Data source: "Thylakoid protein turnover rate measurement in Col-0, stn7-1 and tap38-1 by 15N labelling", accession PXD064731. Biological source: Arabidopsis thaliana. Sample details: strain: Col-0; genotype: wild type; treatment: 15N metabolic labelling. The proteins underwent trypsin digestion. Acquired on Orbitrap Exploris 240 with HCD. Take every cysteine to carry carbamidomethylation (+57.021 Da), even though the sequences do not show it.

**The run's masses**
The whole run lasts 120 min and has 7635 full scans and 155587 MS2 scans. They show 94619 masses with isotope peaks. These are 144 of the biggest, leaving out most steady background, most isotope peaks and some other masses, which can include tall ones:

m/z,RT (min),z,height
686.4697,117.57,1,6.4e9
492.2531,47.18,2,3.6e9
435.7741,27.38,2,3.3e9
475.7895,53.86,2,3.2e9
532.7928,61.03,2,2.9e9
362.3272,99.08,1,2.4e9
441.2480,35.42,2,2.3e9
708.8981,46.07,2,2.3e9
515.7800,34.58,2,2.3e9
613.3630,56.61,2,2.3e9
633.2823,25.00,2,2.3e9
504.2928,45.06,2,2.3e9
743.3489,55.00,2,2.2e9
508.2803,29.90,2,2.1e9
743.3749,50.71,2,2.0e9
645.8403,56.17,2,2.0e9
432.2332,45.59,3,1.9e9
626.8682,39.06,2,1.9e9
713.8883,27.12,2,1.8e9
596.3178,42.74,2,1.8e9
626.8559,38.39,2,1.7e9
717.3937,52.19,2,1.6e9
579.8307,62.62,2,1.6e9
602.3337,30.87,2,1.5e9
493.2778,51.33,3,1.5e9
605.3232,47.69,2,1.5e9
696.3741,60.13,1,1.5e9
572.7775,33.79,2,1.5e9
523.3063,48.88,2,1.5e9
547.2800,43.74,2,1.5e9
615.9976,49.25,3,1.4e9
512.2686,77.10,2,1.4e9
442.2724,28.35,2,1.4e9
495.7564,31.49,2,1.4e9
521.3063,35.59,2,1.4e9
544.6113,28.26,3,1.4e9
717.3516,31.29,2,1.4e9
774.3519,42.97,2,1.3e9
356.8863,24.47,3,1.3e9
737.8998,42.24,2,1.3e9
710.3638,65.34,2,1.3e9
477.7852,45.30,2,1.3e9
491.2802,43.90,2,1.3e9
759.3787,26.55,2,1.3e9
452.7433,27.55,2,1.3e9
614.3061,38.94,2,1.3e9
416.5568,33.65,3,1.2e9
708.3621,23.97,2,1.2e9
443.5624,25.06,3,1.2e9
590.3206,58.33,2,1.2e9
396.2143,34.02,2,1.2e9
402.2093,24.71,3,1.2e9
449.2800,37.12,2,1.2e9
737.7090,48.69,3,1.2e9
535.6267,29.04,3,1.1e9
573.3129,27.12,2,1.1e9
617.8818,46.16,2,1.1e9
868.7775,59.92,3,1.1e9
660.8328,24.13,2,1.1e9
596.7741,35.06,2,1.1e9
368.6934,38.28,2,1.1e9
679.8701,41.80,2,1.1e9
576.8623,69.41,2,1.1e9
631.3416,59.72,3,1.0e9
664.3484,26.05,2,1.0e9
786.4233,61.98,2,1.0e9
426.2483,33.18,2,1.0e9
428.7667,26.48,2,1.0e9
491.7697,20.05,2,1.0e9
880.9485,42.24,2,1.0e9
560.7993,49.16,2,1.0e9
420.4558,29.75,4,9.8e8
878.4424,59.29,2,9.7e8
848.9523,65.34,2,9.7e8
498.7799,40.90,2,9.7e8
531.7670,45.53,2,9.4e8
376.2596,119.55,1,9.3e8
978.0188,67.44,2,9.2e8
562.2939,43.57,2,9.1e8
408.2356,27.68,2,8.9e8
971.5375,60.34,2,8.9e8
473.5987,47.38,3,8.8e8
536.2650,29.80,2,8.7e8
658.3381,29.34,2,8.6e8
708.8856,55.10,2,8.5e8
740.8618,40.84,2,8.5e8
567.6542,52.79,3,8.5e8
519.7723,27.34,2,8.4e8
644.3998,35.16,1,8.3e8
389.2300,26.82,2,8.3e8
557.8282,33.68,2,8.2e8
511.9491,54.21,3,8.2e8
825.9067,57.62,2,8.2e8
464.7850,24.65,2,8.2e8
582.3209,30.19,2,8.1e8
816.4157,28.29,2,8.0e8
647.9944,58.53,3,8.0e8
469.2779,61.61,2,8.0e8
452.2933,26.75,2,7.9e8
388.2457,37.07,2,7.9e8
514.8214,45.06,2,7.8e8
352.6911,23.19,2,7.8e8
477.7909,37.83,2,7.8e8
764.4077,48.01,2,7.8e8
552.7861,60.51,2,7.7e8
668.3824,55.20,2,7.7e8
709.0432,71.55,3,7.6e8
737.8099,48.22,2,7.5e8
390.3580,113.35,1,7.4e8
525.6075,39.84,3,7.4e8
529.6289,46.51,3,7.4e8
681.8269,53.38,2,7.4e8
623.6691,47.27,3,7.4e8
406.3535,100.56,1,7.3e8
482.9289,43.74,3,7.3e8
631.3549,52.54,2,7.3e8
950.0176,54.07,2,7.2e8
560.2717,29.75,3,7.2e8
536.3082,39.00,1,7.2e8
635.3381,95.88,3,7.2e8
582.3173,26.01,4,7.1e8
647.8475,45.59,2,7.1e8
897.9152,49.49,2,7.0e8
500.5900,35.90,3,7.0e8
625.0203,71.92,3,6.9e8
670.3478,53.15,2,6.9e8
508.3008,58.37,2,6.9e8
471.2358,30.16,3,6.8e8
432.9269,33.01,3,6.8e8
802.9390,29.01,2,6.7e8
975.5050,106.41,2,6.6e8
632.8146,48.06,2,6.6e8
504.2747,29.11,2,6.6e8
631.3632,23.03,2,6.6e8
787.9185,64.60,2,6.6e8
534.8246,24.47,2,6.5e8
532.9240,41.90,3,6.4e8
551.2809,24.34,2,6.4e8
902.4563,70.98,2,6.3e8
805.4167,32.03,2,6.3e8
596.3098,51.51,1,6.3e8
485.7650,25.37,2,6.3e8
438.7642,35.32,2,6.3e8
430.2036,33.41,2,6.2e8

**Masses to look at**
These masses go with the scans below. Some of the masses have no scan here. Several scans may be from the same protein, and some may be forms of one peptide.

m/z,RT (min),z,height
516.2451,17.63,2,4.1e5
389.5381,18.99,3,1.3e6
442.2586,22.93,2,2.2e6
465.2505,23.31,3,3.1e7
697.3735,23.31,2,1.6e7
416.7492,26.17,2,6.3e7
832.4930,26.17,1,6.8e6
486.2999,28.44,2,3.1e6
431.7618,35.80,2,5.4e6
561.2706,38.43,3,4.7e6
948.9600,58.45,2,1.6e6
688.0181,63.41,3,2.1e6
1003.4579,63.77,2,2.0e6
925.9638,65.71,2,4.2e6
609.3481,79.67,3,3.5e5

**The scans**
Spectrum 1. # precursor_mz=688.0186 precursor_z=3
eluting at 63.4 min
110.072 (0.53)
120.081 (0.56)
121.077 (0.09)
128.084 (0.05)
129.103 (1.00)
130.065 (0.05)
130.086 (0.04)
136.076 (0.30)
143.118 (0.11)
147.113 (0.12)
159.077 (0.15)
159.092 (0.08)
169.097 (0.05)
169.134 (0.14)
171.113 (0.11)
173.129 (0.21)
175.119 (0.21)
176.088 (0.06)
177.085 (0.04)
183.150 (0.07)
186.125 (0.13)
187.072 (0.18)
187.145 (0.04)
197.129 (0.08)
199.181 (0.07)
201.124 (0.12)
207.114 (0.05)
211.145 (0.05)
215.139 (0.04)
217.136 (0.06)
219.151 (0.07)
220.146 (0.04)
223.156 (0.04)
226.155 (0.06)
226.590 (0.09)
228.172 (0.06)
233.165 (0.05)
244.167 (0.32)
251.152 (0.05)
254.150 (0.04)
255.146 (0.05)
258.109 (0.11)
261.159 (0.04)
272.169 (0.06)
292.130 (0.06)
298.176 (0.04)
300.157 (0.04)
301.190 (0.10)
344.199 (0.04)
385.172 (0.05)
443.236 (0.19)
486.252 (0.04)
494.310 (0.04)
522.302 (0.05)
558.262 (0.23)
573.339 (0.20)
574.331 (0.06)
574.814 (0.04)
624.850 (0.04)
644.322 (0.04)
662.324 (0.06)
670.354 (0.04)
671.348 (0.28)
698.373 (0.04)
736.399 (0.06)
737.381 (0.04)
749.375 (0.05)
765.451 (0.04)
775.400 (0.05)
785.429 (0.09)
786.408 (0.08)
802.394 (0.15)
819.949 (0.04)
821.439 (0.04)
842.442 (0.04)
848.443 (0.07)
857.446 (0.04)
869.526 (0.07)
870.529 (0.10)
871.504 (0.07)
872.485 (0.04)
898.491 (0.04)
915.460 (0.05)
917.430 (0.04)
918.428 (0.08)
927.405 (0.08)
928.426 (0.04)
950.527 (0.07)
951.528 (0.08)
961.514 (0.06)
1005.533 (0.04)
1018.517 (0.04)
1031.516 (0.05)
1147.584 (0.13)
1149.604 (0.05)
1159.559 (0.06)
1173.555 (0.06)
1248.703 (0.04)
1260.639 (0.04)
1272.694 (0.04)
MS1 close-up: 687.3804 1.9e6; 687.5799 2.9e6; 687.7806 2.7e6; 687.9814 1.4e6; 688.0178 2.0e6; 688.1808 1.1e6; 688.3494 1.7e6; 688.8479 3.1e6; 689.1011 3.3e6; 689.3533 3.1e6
Peptide matches:
- DAAYQIIKDELMLDGNPR: 99%
From: Glutamate decarboxylase 2 (GAD2, Q42472)
Assigned peaks: Y immonium 136.076, y6+ 671.348, y5+ 558.262, y1+ 175.119, y4+ 443.236, b2+ 187.072, y7+ 802.394, a2+ 159.077, b10+ 1147.584, b3+ 258.109, b6+ 662.324, y10+ 1159.559, y2+ 272.169, precursor++ 1031.516, y8+ 915.460, b7+ 775.400, y2-NH3+ 255.146, y14++ 821.439, y11++ 644.322, b11+ 1260.639, b9+ 1018.517

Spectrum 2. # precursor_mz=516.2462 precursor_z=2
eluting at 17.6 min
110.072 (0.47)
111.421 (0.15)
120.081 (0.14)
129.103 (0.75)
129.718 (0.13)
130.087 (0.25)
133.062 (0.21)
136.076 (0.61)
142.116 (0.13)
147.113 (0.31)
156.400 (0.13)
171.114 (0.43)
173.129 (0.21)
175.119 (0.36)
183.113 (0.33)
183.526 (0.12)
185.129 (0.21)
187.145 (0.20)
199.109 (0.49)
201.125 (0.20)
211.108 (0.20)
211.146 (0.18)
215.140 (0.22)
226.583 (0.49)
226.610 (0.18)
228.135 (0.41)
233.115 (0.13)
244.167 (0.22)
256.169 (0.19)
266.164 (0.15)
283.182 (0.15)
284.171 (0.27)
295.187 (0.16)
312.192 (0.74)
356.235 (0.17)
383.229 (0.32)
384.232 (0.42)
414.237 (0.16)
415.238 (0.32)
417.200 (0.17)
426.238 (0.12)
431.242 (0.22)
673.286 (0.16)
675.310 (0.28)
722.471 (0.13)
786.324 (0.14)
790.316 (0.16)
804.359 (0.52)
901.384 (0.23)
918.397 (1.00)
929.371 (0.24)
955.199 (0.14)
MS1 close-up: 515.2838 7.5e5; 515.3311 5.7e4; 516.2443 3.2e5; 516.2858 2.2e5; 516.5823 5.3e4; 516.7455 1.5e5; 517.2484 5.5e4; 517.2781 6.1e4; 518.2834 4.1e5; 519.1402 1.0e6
Peptide matches:
- INEDEFHK: 99%
From: PLASTID TRANSCRIPTIONALLY ACTIVE protein 6, chloroplastic (PTAC6, Q9XI19)
Assigned peaks: y7+ 918.397, y1-H2O+ 129.103, y6+ 804.359, H immonium 110.072, b2+ 228.135, y1+ 147.113, y5+ 675.310, y2+ 284.171, y1-NH3+ 130.087, y3+ 431.242, b2-NH3+ 211.108, y2-H2O+ 266.164, F immonium 120.081

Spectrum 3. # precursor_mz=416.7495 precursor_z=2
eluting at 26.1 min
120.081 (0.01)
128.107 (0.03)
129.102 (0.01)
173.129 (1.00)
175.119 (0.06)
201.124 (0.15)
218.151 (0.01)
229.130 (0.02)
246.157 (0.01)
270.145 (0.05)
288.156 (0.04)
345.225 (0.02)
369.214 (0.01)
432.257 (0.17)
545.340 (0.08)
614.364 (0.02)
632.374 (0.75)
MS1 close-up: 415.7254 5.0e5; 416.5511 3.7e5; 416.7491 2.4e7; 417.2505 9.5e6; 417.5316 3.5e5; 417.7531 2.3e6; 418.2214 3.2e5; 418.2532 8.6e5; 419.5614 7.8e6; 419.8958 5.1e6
Peptide matches:
- SISISVAR: 95%
From: Keratin, type II cytoskeletal 1 (KRT1, P04264, Homo sapiens) (or a close relative), a common contaminant
Assigned peaks: a2+ 173.129, y6+ 632.374, y4+ 432.257, b2+ 201.124, y5+ 545.340, y1+ 175.119, b3-H2O+ 270.145, b3+ 288.156, y2-NH3+ 229.130, y6-H2O+ 614.364, y3+ 345.225, y2+ 246.157

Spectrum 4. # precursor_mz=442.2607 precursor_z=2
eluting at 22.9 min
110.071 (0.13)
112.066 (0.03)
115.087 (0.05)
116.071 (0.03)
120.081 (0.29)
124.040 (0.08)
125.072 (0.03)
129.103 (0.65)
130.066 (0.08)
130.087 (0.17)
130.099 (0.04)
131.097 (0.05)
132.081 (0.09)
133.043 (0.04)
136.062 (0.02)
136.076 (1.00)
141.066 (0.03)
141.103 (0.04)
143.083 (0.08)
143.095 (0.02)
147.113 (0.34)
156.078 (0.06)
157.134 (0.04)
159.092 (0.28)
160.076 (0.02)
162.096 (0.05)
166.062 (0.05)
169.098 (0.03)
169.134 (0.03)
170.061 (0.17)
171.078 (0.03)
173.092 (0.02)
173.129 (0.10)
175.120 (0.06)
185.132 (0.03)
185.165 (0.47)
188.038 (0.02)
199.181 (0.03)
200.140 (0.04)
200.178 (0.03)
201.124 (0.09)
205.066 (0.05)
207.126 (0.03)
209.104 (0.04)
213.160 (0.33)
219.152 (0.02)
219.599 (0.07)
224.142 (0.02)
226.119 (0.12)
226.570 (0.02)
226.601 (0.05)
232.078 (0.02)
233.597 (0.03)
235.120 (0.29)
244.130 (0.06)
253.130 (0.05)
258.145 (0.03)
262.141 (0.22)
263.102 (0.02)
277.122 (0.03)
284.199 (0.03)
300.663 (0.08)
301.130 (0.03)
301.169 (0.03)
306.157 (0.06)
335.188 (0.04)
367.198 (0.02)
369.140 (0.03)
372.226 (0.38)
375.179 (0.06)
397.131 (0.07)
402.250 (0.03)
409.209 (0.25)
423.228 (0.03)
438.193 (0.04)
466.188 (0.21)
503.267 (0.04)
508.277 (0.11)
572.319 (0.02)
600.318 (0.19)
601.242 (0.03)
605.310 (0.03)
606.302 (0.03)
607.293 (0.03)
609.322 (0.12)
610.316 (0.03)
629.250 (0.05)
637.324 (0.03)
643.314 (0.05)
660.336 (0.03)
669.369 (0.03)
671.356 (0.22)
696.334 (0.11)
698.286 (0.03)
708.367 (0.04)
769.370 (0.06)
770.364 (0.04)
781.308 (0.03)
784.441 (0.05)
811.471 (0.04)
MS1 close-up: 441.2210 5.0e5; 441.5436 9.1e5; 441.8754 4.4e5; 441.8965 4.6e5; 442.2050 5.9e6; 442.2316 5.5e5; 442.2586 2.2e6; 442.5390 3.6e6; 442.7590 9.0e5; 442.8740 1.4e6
Peptide matches:
- VLAPMPQK: 99%
From: PLASTID TRANSCRIPTIONALLY ACTIVE protein 6, chloroplastic (PTAC6, Q9XI19)
Assigned peaks: y1-H2O+ 129.103, a2+ 185.165, y3+ 372.226, y1+ 147.113, b2+ 213.160, y6+ 671.356, y5+ 600.318, y1-NH3+ 130.087, y5++ 300.663, y7+ 784.441, y4+ 503.267, y2-NH3+ 258.145, b3+ 284.199

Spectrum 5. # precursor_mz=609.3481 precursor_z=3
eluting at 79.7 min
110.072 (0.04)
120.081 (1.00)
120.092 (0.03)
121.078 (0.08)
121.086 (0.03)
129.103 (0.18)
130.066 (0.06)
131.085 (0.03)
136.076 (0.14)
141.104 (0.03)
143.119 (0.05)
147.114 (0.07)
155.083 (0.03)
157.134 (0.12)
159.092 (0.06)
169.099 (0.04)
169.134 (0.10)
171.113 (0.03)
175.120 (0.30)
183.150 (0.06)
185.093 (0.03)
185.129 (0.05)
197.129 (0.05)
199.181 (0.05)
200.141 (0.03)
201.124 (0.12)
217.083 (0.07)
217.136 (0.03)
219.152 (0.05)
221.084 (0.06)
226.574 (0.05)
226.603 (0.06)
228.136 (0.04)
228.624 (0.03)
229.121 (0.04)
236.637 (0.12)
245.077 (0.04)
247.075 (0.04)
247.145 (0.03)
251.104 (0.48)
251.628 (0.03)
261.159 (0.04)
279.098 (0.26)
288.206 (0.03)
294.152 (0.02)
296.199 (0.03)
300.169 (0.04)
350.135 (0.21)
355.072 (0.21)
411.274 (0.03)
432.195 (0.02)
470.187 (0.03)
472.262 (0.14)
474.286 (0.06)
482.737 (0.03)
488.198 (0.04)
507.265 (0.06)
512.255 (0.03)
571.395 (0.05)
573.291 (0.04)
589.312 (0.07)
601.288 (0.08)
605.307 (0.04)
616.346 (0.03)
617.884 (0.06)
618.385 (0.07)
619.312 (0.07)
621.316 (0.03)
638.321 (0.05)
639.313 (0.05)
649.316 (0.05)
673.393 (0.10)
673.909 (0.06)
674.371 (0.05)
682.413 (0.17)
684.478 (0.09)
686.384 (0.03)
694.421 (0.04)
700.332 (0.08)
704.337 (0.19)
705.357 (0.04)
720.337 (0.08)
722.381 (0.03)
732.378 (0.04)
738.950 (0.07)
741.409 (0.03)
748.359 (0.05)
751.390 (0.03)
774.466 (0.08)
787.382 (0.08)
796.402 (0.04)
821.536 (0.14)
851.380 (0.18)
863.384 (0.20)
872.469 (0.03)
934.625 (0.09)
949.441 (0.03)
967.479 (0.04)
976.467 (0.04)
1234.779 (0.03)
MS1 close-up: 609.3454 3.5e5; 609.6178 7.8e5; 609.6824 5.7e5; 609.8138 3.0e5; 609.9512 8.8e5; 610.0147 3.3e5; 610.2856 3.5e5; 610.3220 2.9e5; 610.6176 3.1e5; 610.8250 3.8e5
Peptide matches:
- DYAIEGGSVLHLVLALR: 99%
From: Ubiquitin-NEDD8-like protein RUB2 (RUB2, Q8RUC6)
Assigned peaks: a2+ 251.104, y1+ 175.120, b2+ 279.098, b3+ 350.135, y13++ 682.413, y7+ 821.536, Y immonium 136.076, y13-H2O++ 673.393, y6+ 684.478, y8+ 934.625, y15++ 774.466, y12++ isotope 618.385, y14++ 738.950, b12-H2O++ 619.312, y12++ 617.884, y5+ 571.395, H immonium 110.072, y2+ 288.206, y7++ 411.274, y12+ 1234.779
Further peaks fit a co-eluting peptide: DEKDLFDIM(+15.99)DDWLR (3+, m/z 609.62): b2+ 245.077, y3+ 474.286, b4+ 488.198, y4+ 589.312, b5+ 601.288, y5+ 704.337, y6+ 851.380, b7+ 863.384, b8+ 976.467

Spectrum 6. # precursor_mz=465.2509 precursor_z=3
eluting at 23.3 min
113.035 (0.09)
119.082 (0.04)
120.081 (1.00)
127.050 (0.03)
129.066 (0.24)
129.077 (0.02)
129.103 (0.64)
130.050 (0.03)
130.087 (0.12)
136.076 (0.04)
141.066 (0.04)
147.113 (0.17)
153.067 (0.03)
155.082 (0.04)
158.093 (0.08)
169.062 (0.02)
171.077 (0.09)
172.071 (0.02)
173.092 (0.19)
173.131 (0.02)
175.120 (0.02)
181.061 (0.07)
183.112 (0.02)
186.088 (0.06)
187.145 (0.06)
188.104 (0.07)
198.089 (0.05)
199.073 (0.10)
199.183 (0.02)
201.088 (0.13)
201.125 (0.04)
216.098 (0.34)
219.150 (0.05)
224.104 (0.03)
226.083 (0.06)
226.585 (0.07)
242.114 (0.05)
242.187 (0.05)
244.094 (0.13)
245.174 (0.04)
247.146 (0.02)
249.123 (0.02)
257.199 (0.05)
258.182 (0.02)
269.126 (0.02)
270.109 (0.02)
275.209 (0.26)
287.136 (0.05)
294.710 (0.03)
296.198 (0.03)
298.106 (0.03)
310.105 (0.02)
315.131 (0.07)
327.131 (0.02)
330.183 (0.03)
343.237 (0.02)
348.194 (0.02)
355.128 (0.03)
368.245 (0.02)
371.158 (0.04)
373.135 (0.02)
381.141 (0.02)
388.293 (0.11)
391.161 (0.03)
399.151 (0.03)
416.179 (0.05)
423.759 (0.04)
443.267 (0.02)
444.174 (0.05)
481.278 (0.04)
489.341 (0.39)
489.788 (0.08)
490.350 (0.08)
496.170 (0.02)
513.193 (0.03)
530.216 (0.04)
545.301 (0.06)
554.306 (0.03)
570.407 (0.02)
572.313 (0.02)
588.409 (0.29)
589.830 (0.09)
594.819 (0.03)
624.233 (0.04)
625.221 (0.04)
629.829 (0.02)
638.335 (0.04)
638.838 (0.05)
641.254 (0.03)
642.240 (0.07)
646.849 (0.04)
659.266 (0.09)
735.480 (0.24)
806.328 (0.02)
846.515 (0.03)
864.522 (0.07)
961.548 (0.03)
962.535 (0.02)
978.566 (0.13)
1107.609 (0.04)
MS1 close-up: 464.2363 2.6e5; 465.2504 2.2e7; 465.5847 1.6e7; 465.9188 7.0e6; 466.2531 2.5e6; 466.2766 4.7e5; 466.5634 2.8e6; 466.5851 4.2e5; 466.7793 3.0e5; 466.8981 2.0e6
Peptide matches:
- TNAENEFVTIKK: 99%
From: Keratin, type II cytoskeletal 1 (KRT1, P04264, Homo sapiens) (or a close relative), a common contaminant
Assigned peaks: F immonium 120.081, y1-H2O+ 129.103, y4+ 489.341, b2+ 216.098, y5+ 588.409, y2+ 275.209, y6+ 735.480, int(AE-CO) 173.092, y1+ 147.113, y8+ 978.566, int(AE) 201.088, int(EN) 244.094, y1-NH3+ 130.087, y3+ 388.293, b2-NH3+ 199.073, b6+ 659.266, y10++ 589.830, y8++ 489.788, int(NA-CO) 158.093, b6-NH3+ 642.240, int(NAE) 315.131, y7+ 864.522, a2+ 188.104, int(EN-H2O) 226.083, int(NA) 186.088, y9-H2O++ 545.301, b2-H2O+ 198.089, int(IK) 242.187, b3+ 287.136, b4+ 416.179, y11-NH3++ isotope 638.838, int(FV-CO) 219.150, y2-H2O+ 257.199, int(AENE) 444.174, y11-NH3++ 638.335, y7-H2O++ 423.759, y9+ 1107.609, y11++ 646.849, y8-NH3++ 481.278, y4++ 245.174, int(VT) 201.125, y5++ 294.710, b4-NH3+ 399.151, b6-H2O+ 641.254, y7-H2O+ 846.515, y9++ 554.306, b5-NH3+ 513.193, int(NEF) 391.161, int(ENE-H2O) 355.128, int(FVT-H2O) 330.183, y6++ 368.245, b3-NH3+ 270.109, int(TIK) 343.237, int(FVT) 348.194, int(VT-H2O) 183.112, int(ENE) 373.135, int(FV) 247.146, b7+ 806.328, int(VT-CO) 173.131, y2-NH3+ 258.182, b3-H2O+ 269.126

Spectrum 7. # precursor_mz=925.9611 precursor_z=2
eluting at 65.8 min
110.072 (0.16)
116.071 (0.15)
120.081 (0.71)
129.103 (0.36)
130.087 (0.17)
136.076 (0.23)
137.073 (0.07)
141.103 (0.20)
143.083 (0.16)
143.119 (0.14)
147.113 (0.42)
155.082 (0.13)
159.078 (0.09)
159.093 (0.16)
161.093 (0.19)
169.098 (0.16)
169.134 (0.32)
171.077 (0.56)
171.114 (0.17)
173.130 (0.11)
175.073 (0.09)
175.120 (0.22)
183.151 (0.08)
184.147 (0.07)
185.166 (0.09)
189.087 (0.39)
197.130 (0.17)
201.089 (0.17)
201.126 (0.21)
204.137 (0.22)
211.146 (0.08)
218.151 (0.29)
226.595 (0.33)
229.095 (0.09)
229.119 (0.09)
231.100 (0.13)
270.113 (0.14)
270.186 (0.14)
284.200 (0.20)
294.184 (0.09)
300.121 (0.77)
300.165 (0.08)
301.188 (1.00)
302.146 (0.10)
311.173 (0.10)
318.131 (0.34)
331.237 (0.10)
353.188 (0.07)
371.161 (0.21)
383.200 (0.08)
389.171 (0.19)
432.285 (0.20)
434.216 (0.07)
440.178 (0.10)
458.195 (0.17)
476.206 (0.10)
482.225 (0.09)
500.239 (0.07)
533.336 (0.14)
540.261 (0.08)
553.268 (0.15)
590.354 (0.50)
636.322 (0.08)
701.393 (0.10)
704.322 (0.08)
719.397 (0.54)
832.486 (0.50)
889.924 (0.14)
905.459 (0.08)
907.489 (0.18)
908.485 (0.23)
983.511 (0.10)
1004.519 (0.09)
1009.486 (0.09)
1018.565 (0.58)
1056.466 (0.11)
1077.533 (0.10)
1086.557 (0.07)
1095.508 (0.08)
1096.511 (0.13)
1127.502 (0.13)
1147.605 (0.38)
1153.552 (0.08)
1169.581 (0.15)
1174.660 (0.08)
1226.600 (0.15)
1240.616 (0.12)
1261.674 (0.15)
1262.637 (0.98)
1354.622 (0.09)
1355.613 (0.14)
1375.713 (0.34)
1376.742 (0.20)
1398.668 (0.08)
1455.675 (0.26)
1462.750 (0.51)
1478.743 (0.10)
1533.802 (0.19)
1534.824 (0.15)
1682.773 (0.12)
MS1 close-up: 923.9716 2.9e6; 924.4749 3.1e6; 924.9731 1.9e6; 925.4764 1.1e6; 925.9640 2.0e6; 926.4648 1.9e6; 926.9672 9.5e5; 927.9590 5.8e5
Peptide matches:
- STEASLDEWLEGTTLAK: 99%
From: Translocon-associated protein subunit alpha (At2g21160, P45434)
Assigned peaks: y11+ 1262.637, b3-H2O+ 300.121, y9+ 1018.565, b2-H2O+ 171.077, y7+ 719.397, y13+ 1462.750, y8+ 832.486, y6+ 590.354, y1+ 147.113, b2+ 189.087, y10+ 1147.605, y1-H2O+ 129.103, y12+ 1375.713, b3+ 318.131, y2+ 218.151, y2-NH3+ 201.126, b4-H2O+ 371.161, y4+ 432.285, a2+ 161.093, y14+ 1533.802, b4+ 389.171, b5-H2O+ 458.195, y1-NH3+ 130.087, int(EA) 201.089, W immonium 159.093, y5+ 533.336, int(TE) 231.100, y7-H2O+ 701.393, b5+ 476.206, y3+ 331.237, int(AS) 159.078, int(LD) 229.119, b7+ 704.322

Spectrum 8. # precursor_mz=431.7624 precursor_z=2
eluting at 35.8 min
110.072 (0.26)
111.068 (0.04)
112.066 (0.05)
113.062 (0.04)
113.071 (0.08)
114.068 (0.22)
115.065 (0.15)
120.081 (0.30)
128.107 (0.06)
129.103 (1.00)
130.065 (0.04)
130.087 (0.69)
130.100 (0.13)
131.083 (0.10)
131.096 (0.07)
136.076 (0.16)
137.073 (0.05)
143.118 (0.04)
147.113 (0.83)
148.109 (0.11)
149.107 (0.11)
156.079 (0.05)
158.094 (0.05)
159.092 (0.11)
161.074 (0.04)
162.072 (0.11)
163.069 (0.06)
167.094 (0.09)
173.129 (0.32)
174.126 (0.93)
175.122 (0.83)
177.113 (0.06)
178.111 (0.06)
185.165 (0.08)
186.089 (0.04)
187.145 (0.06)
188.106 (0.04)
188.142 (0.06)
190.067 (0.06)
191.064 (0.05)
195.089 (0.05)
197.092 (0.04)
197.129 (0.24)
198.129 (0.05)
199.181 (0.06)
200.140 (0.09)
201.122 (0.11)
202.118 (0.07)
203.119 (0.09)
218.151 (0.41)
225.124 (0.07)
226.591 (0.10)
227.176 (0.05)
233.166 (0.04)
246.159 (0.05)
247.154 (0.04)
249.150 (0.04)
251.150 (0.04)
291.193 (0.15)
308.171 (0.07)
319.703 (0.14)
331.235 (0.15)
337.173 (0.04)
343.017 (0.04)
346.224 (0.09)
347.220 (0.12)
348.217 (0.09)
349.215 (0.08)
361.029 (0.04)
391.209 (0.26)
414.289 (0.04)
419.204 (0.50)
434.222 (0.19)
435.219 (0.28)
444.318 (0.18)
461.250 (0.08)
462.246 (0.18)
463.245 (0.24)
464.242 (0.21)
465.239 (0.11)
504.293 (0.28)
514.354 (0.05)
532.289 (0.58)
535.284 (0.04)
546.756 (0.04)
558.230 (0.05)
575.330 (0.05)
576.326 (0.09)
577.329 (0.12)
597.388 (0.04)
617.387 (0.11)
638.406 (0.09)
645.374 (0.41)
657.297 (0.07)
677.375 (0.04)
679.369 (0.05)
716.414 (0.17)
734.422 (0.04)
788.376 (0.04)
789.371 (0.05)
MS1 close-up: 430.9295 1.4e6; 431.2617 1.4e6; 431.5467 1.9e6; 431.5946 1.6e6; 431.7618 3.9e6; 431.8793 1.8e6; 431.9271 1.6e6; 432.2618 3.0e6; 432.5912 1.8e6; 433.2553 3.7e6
Peptide matches:
- (-17.03)-QLGHLLAK: 99%
From: Inorganic phosphate transporter 2-1, chloroplastic (PHT2-1, Q38954)
Assigned peaks: y1-H2O+ 129.103, y1+ 147.113, y1-NH3+ 130.087, b5+ 532.289, b4+ 419.204, y2+ 218.151, b6+ 645.374, a5+ 504.293, a4+ 391.209, H immonium 110.072, a2+ 197.129, y4+ 444.318, b7+ 716.414, y3+ 331.235, y5++ 291.193, y6++ 319.703, y2-NH3+ 201.122, y2-H2O+ 200.140, y6+ 638.406, b2+ 225.124, int(LGH) 308.171

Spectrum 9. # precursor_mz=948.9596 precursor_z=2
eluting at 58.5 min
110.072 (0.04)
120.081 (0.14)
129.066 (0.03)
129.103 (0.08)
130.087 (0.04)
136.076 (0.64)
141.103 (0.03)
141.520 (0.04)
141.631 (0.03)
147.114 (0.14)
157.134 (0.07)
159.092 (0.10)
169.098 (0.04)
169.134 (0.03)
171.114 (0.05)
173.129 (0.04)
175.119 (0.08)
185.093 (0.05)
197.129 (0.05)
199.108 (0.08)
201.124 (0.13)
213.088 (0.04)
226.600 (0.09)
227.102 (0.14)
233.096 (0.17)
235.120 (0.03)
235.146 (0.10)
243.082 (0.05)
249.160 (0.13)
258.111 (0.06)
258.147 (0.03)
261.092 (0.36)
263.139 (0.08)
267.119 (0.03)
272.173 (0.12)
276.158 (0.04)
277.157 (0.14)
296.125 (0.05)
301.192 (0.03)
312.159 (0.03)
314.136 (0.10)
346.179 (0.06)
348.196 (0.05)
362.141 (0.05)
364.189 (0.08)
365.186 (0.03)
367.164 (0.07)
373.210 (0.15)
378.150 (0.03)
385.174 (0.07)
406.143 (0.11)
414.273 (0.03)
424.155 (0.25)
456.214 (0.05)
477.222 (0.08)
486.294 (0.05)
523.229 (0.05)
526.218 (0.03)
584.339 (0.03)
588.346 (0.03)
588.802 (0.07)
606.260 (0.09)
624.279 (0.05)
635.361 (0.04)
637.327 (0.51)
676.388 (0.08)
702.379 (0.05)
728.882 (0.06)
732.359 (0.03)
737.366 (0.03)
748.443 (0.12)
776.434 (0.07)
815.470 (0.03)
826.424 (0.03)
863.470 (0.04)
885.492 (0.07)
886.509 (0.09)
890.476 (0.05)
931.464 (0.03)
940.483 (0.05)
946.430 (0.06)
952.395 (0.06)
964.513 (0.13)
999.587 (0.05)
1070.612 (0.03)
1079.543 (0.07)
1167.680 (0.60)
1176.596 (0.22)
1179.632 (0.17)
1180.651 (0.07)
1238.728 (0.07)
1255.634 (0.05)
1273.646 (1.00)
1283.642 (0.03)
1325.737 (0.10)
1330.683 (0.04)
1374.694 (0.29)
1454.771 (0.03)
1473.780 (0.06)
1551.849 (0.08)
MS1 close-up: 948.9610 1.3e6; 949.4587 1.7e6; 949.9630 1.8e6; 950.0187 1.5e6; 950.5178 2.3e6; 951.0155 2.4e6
Peptide matches:
- EMYVTPPDTDIYSIPR: 99%
From: PLASTID TRANSCRIPTIONALLY ACTIVE protein 6, chloroplastic (PTAC6, Q9XI19)
Assigned peaks: y11+ 1273.646, Y immonium 136.076, y11++ 637.327, b2+ 261.092, y12+ 1374.694, b3+ 424.155, y10+ 1176.596, a2+ 233.096, int(IY) 277.157, int(IY-CO) 249.160, int(VT) 201.124, y8+ 964.513, y6+ 748.443, y2+ 272.173, b3-H2O+ 406.143, int(YV-CO) 235.146, int(PDT) 314.136, b5-H2O+ 606.260, int(TP) 199.108, int(YV) 263.139, y1+ 175.119, int(YVT) 364.189, y10++ 588.802, y9+ 1079.543, y13+ 1473.780, y13-NH3++ 728.882, int(YVT-H2O) 346.179, int(PD-CO) 185.093, b5+ 624.279, int(TP-CO) 171.114, int(PDT-H2O) 296.125, y11-H2O+ 1255.634, b2-H2O+ 243.082, b4+ 523.229, int(VT-CO) 173.129, int(PD) 213.088, y5+ 635.361, y7+ 863.470, int(PPDTD) 526.218

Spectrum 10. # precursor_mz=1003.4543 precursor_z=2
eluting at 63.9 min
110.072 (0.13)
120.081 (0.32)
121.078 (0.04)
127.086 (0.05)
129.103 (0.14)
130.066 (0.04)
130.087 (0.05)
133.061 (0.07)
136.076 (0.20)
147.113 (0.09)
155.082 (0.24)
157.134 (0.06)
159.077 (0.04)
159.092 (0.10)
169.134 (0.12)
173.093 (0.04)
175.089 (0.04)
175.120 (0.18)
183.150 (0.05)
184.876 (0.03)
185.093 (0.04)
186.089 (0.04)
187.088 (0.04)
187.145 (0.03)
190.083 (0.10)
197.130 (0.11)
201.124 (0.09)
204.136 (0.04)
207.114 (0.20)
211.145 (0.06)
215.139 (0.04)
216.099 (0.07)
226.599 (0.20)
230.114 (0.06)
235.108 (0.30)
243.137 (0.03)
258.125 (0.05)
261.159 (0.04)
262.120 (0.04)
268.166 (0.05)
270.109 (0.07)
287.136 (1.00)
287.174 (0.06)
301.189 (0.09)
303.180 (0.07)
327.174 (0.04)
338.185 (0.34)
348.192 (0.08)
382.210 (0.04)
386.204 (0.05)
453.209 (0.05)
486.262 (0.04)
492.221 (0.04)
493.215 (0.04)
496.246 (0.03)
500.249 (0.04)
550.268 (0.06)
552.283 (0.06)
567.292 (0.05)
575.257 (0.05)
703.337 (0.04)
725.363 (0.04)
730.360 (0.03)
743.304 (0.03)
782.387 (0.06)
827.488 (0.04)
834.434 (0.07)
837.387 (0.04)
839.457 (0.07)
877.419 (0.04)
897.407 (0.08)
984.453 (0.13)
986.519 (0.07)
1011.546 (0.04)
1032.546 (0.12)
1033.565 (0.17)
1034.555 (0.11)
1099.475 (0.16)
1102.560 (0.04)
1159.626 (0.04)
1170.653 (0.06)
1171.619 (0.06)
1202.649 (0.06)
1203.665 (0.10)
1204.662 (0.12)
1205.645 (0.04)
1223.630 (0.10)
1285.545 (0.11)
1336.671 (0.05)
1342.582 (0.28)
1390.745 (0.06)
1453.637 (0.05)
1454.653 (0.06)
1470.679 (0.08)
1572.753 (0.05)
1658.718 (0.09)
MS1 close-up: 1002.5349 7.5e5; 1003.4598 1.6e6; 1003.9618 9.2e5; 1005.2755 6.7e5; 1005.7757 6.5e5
Peptide matches:
- SFISTQGWDSDMVVDYR: 99%
From: PLASTID TRANSCRIPTIONALLY ACTIVE protein 6, chloroplastic (PTAC6, Q9XI19)
Assigned peaks: int(TQG) 287.136, y2+ 338.185, F immonium 120.081, b2+ 235.108, y11+ 1342.582, a2+ 207.114, Y immonium 136.076, y1+ 175.120, y9+ 1099.475, y8+ 984.453, y10+ 1285.545, W immonium 159.092, y14+ 1658.718, b3+ 348.192, y7+ 897.407, y6+ 782.387, y4+ 552.283, b13+ 1454.653, y3+ 453.209, b7-H2O+ 703.337

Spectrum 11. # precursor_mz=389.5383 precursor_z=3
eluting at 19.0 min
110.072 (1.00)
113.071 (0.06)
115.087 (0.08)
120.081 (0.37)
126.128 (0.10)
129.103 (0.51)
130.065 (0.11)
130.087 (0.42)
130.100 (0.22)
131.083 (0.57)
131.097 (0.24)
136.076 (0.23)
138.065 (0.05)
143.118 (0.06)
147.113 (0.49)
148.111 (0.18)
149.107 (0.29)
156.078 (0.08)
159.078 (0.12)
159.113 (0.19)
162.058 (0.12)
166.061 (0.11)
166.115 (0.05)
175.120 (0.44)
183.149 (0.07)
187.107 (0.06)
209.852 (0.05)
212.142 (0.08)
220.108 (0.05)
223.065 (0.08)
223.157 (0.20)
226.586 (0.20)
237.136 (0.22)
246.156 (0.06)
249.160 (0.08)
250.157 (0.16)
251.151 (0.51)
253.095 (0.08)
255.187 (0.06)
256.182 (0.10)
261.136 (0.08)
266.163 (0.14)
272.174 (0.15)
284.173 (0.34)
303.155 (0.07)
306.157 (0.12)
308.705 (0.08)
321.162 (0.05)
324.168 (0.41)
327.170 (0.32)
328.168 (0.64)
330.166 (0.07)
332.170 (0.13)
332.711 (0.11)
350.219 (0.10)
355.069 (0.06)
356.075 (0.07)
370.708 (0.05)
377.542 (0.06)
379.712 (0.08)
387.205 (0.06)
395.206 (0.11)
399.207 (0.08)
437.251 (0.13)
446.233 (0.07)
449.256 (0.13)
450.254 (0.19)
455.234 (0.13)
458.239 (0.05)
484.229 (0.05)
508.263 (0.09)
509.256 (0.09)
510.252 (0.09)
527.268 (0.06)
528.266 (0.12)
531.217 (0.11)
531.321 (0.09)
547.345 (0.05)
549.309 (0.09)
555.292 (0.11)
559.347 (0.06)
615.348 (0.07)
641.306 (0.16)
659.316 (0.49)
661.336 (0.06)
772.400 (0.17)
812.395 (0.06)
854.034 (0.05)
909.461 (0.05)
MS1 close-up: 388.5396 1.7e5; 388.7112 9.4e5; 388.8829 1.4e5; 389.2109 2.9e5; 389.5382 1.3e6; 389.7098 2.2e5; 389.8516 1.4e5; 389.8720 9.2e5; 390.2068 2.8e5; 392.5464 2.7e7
Peptide matches:
- ASVHLPYDHK: 99%
From: Translocon-associated protein subunit alpha (At2g21160, P45434)
Assigned peaks: H immonium 110.072, a2+ 131.083, y1-H2O+ 129.103, y5+ 659.316, y1+ 147.113, y1-NH3+ 130.087, int(SVH) 324.168, y2+ 284.173, Y immonium 136.076, y6+ 772.400, y5-H2O+ 641.306, y2-H2O+ 266.163, int(SVHL) 437.251, y7++ 455.234, int(SVH-H2O) 306.157, b2+ 159.078, b4+ 395.206, int(VHL) 350.219, y5++ 330.166, y7-H2O++ 446.233, y5-H2O++ 321.162, y7+ 909.461

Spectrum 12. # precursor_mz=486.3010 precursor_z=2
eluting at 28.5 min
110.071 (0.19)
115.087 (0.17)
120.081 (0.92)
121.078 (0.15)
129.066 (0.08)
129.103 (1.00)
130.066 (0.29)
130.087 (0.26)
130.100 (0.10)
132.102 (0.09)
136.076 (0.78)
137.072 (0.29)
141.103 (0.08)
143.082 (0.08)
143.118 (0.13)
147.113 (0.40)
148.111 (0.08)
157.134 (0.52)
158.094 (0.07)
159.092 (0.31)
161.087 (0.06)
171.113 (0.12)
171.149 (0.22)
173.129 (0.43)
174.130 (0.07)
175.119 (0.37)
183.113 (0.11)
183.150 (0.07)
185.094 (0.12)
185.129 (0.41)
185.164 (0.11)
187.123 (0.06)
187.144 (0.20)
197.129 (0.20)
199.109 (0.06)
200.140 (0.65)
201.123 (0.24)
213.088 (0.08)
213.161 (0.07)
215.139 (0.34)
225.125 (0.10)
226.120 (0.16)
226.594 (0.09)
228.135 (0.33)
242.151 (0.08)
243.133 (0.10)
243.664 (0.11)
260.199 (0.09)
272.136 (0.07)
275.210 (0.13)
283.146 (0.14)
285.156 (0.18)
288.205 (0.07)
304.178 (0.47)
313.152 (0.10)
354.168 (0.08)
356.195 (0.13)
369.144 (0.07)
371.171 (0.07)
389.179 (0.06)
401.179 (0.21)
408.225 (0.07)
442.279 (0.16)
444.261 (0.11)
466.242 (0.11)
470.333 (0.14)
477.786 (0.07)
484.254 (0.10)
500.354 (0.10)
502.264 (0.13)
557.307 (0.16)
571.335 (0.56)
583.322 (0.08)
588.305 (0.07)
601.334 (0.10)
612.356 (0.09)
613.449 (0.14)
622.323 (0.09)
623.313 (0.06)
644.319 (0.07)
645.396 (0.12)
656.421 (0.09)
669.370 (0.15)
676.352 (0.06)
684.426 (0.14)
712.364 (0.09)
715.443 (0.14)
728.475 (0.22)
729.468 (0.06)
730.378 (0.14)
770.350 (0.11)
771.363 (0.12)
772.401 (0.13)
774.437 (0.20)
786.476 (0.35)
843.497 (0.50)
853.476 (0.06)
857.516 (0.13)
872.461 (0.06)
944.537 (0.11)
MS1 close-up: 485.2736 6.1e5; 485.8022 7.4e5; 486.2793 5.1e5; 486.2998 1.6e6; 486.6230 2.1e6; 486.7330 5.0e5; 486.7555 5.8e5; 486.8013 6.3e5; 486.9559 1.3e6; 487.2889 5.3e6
Peptide matches:
- KDDLLVIR: 90%
From: PLASTID TRANSCRIPTIONALLY ACTIVE protein 6, chloroplastic (PTAC6, Q9XI19)
Assigned peaks: y7+ 843.497, y1+ 175.119, y6+ 728.475, b2-H2O+ 226.120, y5+ 613.449, y4+ 500.354, precursor-NH3++ 477.786, y1-NH3+ 158.094, y2+ 288.205

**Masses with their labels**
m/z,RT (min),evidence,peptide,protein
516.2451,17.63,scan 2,INEDEFHK,PTAC6
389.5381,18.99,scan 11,ASVHLPYDHK,At2g21160
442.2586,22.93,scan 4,VLAPMPQK,PTAC6
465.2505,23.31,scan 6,TNAENEFVTIKK,"KRT1 of Homo sapiens (or a close relative), a contaminant"
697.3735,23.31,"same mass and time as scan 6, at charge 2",TNAENEFVTIKK,"KRT1 of Homo sapiens (or a close relative), a contaminant"
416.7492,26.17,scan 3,SISISVAR,"KRT1 of Homo sapiens (or a close relative), a contaminant"
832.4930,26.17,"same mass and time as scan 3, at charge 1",SISISVAR,"KRT1 of Homo sapiens (or a close relative), a contaminant"
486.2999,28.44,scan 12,KDDLLVIR,PTAC6
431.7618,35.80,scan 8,(-17.03)-QLGHLLAK,PHT2-1
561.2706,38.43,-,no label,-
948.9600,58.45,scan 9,EMYVTPPDTDIYSIPR,PTAC6
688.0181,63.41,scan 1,DAAYQIIKDELMLDGNPR,GAD2
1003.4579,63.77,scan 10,SFISTQGWDSDMVVDYR,PTAC6
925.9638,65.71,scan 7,STEASLDEWLEGTTLAK,At2g21160
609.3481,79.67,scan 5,DYAIEGGSVLHLVLALR,RUB2

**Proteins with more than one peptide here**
- Scans 2, 4, 9, 10 and 12: 5 peptides of PLASTID TRANSCRIPTIONALLY ACTIVE protein 6, chloroplastic (PTAC6, Q9XI19). These scans cover residues 113-137, 162-185 and 272-279 of its 328 residues.
- Scans 3 and 6: 2 peptides of Keratin, type II cytoskeletal 1 (KRT1, P04264, Homo sapiens), a common contaminant. These scans cover residues 75-82 and 278-289 of its 644 residues.
- Scans 7 and 11: 2 peptides of Translocon-associated protein subunit alpha (At2g21160, P45434). These scans cover residues 105-114 and 231-247 of its 258 residues.